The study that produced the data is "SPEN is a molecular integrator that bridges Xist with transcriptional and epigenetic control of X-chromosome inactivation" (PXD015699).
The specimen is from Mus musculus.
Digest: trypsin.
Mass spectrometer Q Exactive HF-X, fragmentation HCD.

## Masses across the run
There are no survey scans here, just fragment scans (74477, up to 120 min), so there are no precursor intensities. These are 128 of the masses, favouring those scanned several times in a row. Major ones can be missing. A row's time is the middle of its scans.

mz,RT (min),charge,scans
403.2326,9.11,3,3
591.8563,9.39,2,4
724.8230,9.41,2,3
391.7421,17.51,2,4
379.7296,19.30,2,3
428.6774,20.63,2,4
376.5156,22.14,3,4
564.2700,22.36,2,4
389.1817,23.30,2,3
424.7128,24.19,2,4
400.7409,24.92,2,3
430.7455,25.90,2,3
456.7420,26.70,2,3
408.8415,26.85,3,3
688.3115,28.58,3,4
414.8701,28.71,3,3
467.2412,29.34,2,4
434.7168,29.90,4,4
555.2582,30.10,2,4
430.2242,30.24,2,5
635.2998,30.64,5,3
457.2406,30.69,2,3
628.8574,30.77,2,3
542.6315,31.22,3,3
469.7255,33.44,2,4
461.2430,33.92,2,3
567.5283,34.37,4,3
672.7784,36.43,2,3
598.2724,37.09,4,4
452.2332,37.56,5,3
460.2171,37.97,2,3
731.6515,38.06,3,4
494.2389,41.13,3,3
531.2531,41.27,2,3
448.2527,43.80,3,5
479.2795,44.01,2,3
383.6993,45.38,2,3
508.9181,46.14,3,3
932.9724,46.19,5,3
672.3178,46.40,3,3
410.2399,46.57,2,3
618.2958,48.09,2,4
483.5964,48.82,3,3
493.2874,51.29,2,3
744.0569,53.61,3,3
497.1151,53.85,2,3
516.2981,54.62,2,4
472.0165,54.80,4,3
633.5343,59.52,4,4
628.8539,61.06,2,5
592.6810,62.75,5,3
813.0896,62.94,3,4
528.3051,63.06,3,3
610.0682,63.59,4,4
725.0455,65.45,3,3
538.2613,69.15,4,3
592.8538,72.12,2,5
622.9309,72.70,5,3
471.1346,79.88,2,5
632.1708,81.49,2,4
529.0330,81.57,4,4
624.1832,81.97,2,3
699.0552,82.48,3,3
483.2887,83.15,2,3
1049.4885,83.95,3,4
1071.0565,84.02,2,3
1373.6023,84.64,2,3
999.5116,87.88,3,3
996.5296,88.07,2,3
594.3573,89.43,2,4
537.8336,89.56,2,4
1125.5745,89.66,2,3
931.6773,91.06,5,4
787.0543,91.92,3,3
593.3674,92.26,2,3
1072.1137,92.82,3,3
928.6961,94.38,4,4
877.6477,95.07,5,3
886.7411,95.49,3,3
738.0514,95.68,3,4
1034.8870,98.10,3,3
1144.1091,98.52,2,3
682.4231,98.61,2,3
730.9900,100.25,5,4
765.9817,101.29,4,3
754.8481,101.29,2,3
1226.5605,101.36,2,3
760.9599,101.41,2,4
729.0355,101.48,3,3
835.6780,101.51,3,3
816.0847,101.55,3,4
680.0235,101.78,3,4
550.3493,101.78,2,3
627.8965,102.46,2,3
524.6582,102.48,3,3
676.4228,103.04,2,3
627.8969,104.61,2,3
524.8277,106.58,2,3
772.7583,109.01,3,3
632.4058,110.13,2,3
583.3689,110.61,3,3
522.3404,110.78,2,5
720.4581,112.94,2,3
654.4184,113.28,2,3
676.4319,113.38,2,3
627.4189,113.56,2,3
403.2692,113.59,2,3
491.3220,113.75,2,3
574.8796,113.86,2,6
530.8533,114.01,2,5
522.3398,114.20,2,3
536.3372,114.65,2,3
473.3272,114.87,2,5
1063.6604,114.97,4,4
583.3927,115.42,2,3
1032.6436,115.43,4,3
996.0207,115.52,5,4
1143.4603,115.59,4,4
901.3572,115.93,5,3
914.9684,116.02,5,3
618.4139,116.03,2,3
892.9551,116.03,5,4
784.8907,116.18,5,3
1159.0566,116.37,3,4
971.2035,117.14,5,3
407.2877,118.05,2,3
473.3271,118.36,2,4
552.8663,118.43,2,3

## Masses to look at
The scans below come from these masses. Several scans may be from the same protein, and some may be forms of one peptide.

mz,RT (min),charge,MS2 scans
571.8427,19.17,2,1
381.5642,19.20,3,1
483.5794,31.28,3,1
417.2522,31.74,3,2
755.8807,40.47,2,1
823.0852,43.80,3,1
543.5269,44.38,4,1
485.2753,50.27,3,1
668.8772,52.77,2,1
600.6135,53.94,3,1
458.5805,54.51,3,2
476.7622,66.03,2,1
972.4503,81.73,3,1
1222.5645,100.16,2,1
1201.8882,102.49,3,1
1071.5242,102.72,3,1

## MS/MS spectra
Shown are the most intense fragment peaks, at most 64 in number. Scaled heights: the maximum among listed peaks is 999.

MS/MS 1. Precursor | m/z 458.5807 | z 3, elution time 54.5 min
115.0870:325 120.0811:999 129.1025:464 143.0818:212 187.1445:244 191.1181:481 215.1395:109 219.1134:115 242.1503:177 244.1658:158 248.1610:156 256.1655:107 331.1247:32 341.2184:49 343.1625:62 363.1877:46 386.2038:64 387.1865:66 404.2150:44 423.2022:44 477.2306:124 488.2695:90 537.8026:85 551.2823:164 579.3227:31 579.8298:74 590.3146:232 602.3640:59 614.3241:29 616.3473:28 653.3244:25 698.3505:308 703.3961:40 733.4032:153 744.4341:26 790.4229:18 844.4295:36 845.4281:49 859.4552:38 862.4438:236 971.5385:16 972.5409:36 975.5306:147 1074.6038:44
Call: IQVDQSLLNDTK
Est. probability: 0.90
Matched peaks:
248.16 → y2
363.19 → y3
477.23 → y4
590.31 → y5
703.40 → y6
242.15 → b2
341.22 → b3
129.10 → y1-H2O
653.32 → b6-H2O

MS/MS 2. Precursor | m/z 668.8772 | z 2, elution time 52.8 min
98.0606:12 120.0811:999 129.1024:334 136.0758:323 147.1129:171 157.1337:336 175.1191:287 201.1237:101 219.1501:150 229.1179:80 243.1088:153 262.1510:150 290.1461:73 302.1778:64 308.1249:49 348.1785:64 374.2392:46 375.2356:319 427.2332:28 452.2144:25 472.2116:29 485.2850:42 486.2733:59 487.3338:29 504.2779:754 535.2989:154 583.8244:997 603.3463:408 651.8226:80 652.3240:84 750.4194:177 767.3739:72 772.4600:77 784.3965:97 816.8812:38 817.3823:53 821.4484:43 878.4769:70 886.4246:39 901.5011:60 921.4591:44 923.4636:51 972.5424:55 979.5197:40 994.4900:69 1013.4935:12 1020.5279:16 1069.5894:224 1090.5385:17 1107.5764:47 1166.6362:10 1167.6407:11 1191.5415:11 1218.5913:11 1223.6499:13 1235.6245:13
Call: LGPPAEGEVIQVK
Est. probability: 0.99
Matched peaks:
147.11 → y1
374.24 → y3
772.46 → y7
901.50 → y8
972.54 → y9
1069.59 → y10
535.30 → y10²⁺
1166.64 → y11
583.82 → y11²⁺
1223.65 → y12
129.10 → y1-H2O
452.21 → int PPAEG
1167.64 → y11 13C

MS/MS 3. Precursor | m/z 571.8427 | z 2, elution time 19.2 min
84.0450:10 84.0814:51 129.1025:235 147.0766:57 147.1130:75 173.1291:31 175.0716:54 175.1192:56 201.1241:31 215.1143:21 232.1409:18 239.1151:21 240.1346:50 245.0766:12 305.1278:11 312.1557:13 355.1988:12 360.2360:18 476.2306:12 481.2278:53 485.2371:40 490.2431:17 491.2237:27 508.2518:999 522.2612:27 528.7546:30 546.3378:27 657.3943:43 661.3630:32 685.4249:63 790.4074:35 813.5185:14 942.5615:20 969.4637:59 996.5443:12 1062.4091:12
Call: VTEKPEKALK
Est. probability: 0.90
Matched peaks:
147.11 → y1
685.42 → y6
813.52 → y7
942.56 → y8
201.12 → b2
129.10 → y1-H2O
312.16 → b3-H2O
173.13 → a2
84.05 → imm(E-H2O)
84.08 → imm(K-NH3)

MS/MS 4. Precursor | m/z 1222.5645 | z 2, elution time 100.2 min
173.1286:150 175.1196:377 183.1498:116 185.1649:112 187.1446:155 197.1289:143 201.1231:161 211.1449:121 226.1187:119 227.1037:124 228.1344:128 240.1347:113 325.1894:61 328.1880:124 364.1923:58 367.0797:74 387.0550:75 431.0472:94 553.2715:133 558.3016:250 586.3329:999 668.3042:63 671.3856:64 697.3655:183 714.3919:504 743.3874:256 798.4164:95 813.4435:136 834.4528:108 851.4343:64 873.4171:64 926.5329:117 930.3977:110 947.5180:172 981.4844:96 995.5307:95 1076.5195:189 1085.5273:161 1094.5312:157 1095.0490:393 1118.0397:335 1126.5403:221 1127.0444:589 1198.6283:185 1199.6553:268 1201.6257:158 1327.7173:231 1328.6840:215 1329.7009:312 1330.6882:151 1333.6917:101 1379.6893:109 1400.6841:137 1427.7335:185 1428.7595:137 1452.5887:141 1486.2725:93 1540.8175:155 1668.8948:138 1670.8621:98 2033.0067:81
Call: VIDVTSQTFYEVMFDDGSFSR at M+1
Est. probability: 0.70
Matched peaks:
175.12 → y1
553.27 → y5
668.30 → y6
930.40 → y8
1452.59 → y12
328.19 → b3
743.39 → b7
185.16 → a2

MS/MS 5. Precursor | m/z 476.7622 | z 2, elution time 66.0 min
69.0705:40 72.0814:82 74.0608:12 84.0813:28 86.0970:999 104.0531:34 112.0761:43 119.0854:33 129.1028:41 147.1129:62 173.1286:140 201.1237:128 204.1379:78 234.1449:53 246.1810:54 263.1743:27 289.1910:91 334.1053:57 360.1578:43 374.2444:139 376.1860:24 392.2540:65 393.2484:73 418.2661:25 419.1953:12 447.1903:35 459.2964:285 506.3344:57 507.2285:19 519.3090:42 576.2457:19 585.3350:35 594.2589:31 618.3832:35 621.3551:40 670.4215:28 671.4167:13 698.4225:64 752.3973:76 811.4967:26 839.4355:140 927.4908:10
Call: ISMDIFVK
Est. probability: 0.99
Matched peaks:
147.11 → y1
246.18 → y2
393.25 → y3
506.33 → y4
621.36 → y5
752.40 → y6
839.44 → y7
201.12 → b2
447.19 → b4
129.10 → y1-H2O
173.13 → a2
419.20 → a4
334.11 → int SMD
360.16 → int MDI
376.19 → int DIF
507.23 → int MDIF
72.08 → imm(V)
84.08 → imm(K-NH3)
86.10 → imm(L/I)
104.05 → imm(M)
Apparently also in the isolation window: IRVESLLVTAISK/3 at m/z 476.96, with y2 234.14, y4 418.27, b5 585.34, y6 618.38, b6 698.42

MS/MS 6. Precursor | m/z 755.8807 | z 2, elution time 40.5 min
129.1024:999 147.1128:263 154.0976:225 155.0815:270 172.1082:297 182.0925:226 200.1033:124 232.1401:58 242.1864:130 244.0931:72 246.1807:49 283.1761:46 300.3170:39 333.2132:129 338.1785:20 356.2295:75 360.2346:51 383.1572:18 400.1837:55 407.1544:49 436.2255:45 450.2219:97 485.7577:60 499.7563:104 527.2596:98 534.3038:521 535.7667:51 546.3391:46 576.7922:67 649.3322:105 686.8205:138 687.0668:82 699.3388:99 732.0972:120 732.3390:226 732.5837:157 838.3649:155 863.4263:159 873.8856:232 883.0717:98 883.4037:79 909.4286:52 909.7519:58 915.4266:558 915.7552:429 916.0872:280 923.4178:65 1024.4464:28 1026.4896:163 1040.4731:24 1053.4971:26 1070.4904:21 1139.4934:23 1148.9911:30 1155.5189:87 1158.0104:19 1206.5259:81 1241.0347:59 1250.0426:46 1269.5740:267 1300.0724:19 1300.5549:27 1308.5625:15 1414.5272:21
Call: LKNEYVDDPVYR
Est. probability: 0.99
Matched peaks:
338.18 → y2
534.30 → y4
649.33 → y5
863.43 → y7
1026.49 → y8
1269.57 → y10
699.34 → y11²⁺
242.19 → b2
356.23 → b3

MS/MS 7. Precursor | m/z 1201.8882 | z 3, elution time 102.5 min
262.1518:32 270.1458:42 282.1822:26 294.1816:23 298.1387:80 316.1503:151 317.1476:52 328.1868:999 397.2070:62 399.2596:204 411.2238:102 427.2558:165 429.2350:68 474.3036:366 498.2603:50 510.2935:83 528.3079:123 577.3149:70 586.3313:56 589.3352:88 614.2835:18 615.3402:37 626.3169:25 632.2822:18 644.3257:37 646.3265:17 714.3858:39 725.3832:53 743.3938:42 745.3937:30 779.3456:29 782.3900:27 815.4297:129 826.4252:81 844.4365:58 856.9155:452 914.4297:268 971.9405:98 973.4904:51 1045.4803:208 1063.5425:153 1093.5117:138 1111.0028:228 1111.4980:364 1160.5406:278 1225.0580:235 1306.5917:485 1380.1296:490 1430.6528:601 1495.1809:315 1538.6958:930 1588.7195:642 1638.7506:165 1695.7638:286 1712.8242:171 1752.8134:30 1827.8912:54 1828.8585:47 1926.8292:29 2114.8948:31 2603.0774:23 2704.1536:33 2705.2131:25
Call: VIDVTSQTFYEVMFDDGSFSRDTFPEDIVSR at M+1
Est. probability: 0.90
Matched peaks:
262.15 → y2
474.30 → y4
589.34 → y5
815.43 → y7
1063.54 → y9
1712.82 → y15
856.92 → y15²⁺
914.43 → y16²⁺
971.94 → y17²⁺
1045.48 → y18²⁺
1111.00 → y19²⁺
1160.54 → y20²⁺
1225.06 → y21²⁺
1306.59 → y22²⁺
1380.13 → y23²⁺
1430.65 → y24²⁺
1588.72 → y27²⁺
1695.76 → y29²⁺
328.19 → b3
427.26 → b4
528.31 → b5
615.34 → b6
743.39 → b7
844.44 → b8
510.29 → b5-H2O
725.38 → b7-H2O
826.43 → b8-H2O
973.49 → b9-H2O
399.26 → a4
298.14 → int DVT-H2O
316.15 → int DVT
317.15 → int TSQ
429.24 → int IDVT
1111.50 → y19²⁺ 13C

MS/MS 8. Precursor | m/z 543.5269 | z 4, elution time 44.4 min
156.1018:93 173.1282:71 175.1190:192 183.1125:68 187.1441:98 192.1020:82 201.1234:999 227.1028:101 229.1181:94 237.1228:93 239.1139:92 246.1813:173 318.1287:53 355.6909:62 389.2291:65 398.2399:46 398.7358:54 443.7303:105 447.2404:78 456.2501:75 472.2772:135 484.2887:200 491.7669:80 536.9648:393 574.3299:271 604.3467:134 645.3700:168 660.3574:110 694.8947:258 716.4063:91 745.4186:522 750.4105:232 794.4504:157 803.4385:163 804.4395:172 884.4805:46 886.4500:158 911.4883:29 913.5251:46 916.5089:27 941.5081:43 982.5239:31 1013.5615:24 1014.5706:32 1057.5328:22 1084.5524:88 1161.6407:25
Call: DIYTIDHTKPTPESTPEVK
Est. probability: 0.90
Matched peaks:
246.18 → y2
472.28 → y4
660.36 → y6
886.45 → y8
443.73 → y8²⁺
1084.55 → y10
229.12 → b2
201.12 → a2
318.13 → int EST

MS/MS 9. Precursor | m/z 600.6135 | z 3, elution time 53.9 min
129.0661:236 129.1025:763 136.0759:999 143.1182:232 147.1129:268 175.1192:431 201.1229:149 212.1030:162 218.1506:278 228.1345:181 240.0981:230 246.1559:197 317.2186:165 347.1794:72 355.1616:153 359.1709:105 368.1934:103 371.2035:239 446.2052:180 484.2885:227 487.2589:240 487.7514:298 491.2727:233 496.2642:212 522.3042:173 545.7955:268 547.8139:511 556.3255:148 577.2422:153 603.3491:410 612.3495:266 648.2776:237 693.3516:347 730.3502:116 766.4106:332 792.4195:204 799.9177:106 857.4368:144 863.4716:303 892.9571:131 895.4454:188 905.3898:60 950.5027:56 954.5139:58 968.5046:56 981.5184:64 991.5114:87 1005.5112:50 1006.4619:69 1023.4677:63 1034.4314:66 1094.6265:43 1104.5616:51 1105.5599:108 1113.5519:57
Call: SPNFMAEQEYNATVAK
Est. probability: 0.99
Matched peaks:
147.11 → y1
218.15 → y2
317.22 → y3
603.35 → y6
766.41 → y7
895.45 → y8
446.21 → b4
577.24 → b5
648.28 → b6
905.39 → b8
1034.43 → b9
129.10 → y1-H2O
201.12 → y2-NH3
1005.51 → y9-H2O
359.17 → int PNF
136.08 → imm(Y)

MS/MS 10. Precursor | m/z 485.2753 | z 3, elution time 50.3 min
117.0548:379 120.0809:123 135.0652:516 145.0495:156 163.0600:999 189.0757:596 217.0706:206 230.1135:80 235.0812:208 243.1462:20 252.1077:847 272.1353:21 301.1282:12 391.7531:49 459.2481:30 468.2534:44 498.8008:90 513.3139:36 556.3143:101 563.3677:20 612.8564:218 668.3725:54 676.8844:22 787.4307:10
Call: TQIDVDRIPLQR
Est. probability: 0.90
Matched peaks:
513.31 → y4
391.75 → y6²⁺
498.80 → y8²⁺
556.31 → y9²⁺
612.86 → y10²⁺
676.88 → y11²⁺
230.11 → b2
668.37 → y11-NH3²⁺

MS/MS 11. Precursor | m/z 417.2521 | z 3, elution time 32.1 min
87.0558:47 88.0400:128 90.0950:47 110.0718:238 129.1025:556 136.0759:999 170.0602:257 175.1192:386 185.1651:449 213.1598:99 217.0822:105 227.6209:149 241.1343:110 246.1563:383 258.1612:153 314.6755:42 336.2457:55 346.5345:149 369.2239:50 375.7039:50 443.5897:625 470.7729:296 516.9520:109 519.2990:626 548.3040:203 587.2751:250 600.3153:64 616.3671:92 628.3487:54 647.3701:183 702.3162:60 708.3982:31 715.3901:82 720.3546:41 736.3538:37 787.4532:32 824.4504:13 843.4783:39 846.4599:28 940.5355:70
Call: VIPPKEWKPR
Est. probability: 0.99
Matched peaks:
175.12 → y1
715.39 → y5
843.48 → y6
940.54 → y7
470.77 → y7²⁺
519.30 → y8²⁺
346.53 → y8³⁺
213.16 → b2
185.17 → a2

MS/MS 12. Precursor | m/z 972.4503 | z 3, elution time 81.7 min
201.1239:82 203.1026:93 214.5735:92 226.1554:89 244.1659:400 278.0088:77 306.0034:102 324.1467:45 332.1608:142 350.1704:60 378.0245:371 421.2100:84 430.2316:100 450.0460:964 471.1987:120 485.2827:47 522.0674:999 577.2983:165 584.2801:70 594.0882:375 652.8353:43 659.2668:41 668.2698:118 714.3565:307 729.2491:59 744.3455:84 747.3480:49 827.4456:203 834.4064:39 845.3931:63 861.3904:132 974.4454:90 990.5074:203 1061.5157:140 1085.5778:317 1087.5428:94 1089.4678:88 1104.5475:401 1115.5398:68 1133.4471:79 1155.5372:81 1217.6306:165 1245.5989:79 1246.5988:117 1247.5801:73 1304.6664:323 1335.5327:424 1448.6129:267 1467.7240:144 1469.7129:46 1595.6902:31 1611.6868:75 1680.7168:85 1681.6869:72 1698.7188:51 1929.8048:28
Call: TTFAWHTEDMDLYSINYLHFGEPK
Est. probability: 0.99
Matched peaks:
244.17 → y2
430.23 → y4
577.30 → y5
714.36 → y6
827.45 → y7
990.51 → y8
1104.55 → y9
1217.63 → y10
1304.67 → y11
652.84 → y11²⁺
1467.72 → y12
203.10 → b2
350.17 → b3
421.21 → b4
744.35 → b6
845.39 → b7
974.45 → b8
1089.47 → b9
1335.53 → b11
668.27 → b11²⁺
1448.61 → b12
1611.69 → b13
1698.72 → b14
226.16 → y2-H2O
332.16 → b3-H2O
659.27 → b11-H2O²⁺
1680.72 → b14-H2O
201.12 → int SI
324.15 → int WH
471.20 → int HFGE

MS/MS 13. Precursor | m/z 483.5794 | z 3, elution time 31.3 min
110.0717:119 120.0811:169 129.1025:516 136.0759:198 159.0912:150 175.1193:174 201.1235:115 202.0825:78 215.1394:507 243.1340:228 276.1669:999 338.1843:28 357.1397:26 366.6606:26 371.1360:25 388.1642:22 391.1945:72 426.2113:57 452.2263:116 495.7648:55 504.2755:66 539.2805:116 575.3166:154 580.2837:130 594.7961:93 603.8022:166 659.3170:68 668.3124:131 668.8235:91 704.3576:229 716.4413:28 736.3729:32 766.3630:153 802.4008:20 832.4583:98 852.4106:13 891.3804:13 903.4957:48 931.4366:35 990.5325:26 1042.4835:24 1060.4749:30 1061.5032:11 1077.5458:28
Call: LEESSAKEALDTR
Est. probability: 0.99
Matched peaks:
175.12 → y1
276.17 → y2
391.19 → y3
504.28 → y4
575.32 → y5
704.36 → y6
832.46 → y7
903.50 → y8
990.53 → y9
495.76 → y9²⁺
1077.55 → y10
539.28 → y10²⁺
603.80 → y11²⁺
243.13 → b2
594.80 → y11-H2O²⁺
659.32 → y12-H2O²⁺
215.14 → a2
Apparently also in the isolation window: SNWQNYR/2 at m/z 484.22, with b2 202.08, y2 338.18, b3 388.16, y3 452.23, y4 580.28, y5 766.36

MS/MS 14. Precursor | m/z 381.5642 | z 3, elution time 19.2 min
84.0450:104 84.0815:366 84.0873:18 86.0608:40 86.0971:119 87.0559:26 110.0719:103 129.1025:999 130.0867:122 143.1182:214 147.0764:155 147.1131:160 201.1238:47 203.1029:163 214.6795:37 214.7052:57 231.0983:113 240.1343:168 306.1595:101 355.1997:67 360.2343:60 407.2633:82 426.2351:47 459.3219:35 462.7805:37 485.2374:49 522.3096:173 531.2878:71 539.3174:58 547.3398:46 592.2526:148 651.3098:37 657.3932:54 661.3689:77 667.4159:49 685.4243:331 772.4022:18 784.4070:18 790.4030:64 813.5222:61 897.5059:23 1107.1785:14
Same neutral mass as scan 3, at another charge and at about the same time. The peaks in common include that scan's b2, y1, y6 and y7.
Call: VTEKPEKALK
Est. probability: 0.99
Matched peaks:
147.11 → y1
685.42 → y6
813.52 → y7
407.26 → y7²⁺
522.31 → y9²⁺
201.12 → b2
129.10 → y1-H2O
130.09 → y1-NH3
667.42 → y6-H2O
462.78 → y8-H2O²⁺
355.20 → int EKP
426.24 → int PEKA
539.32 → int PEKAL
84.05 → imm(E-H2O)
84.08 → imm(K-NH3)
86.10 → imm(L/I)

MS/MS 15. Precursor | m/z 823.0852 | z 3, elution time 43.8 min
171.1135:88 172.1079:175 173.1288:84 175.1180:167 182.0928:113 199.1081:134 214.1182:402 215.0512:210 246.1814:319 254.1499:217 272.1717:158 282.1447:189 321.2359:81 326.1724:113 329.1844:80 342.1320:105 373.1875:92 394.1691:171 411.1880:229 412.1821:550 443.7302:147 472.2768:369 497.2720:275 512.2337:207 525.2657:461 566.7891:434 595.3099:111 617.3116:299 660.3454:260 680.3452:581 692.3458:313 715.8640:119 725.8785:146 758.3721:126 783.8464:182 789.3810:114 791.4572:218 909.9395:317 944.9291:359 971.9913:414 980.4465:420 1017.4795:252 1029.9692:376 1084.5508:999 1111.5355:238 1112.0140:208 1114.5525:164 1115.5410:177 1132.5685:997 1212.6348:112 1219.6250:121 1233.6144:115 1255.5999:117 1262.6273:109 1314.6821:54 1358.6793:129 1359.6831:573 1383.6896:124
Relative to scan 8, this peptide measures about 296.16 Da heavier. Recurring here: that scan's y2, y4, y8²⁺ and y10. Shifted by that mass: that scan's b2 to 525.27 (b5 here).
Call: (-17.03)-QGKDIYTIDHTKPTPESTPEVK
Est. probability: 0.90
Matched peaks:
246.18 → y2
472.28 → y4
443.73 → y8²⁺
1084.55 → y10
1212.63 → y11
725.88 → y13²⁺
971.99 → y17²⁺
412.18 → b4
525.27 → b5
789.38 → b7
1017.48 → b9
1255.60 → b11
1383.69 → b12
692.35 → b12²⁺
1111.54 → b20²⁺
394.17 → b4-H2O
497.27 → a5
326.17 → int PEV
512.23 → int PTPES

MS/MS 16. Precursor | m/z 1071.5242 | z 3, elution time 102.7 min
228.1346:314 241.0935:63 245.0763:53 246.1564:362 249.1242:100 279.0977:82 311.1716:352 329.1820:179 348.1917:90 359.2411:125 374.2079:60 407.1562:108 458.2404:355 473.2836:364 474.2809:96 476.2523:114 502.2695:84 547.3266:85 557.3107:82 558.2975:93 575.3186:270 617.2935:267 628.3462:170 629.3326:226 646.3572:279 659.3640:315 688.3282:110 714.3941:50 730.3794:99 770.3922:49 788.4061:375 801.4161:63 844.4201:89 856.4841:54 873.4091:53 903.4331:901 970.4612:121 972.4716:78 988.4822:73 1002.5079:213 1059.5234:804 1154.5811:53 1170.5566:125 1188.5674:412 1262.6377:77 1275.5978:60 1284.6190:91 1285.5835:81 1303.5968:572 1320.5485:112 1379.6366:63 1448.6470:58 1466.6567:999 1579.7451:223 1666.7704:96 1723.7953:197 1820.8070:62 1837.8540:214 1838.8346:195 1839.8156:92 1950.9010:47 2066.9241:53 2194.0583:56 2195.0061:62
Call: NLTFVAPIYGADINGSIYDEGVDEWNIAR
Est. probability: 0.99
Matched peaks:
246.16 → y2
359.24 → y3
473.28 → y4
659.36 → y5
788.41 → y6
903.43 → y7
1002.51 → y8
1059.52 → y9
1188.57 → y10
1303.60 → y11
1466.66 → y12
1579.75 → y13
1666.77 → y14
1723.80 → y15
1837.85 → y16
228.13 → b2
329.18 → b3
476.25 → b4
575.32 → b5
646.36 → b6
1262.64 → b12
770.39 → y6-H2O
1170.56 → y10-H2O
1285.58 → y11-H2O
1448.65 → y12-H2O
1820.81 → y16-NH3
1275.60 → y23-NH3²⁺
311.17 → b3-H2O
458.24 → b4-H2O
557.31 → b5-H2O
558.30 → b5-NH3
628.35 → b6-H2O
629.33 → b6-NH3
547.33 → a5
245.08 → int DE
249.12 → int TF
279.10 → int YD
348.19 → int TFV
374.21 → int PIY
407.16 → int YGAD
502.27 → int PIYGA
617.29 → int PIYGAD

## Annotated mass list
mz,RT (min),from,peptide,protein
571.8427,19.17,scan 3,VTEKPEKALK,Kdm4c
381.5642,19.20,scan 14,VTEKPEKALK,Kdm4c
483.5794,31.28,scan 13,LEESSAKEALDTR,Kdm4c
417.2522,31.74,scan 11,VIPPKEWKPR,Kdm4c
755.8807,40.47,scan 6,LKNEYVDDPVYR,Kdm4c
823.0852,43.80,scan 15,(-17.03)-QGKDIYTIDHTKPTPESTPEVK,Kdm4c
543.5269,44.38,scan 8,DIYTIDHTKPTPESTPEVK,Kdm4c
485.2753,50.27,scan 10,TQIDVDRIPLQR,Kdm4c
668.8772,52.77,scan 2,LGPPAEGEVIQVK,Kdm4c
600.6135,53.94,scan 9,SPNFMAEQEYNATVAK,Kdm4c
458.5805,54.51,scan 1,IQVDQSLLNDTK,Kdm4c
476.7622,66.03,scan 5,ISMDIFVK,Kdm4c
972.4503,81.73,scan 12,TTFAWHTEDMDLYSINYLHFGEPK,Kdm4c (or a close relative)
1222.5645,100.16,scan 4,VIDVTSQTFYEVMFDDGSFSR at M+1 (uncertain),"Kdm4c, if the peptide is right"
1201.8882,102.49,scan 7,VIDVTSQTFYEVMFDDGSFSRDTFPEDIVSR at M+1,Kdm4c
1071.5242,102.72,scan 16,NLTFVAPIYGADINGSIYDEGVDEWNIAR,Kdm4c

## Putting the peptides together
- Scans 1, 2, 3, 5, 6, 7, 8, 9, 10, 11, 12, 13, 14, 15 and 16: 14 peptides of Lysine-specific demethylase 4C (Kdm4c, Q8VCD7). These scans cover residues 49-58, 126-154, 185-208, 317-324, 336-357, 411-420, 424-448, 623-638, 792-803, 897-927, 932-944 and 1028-1039 of its 1054 residues. 1 of the peptides could also come from a close relative. Scan 4 may belong here too.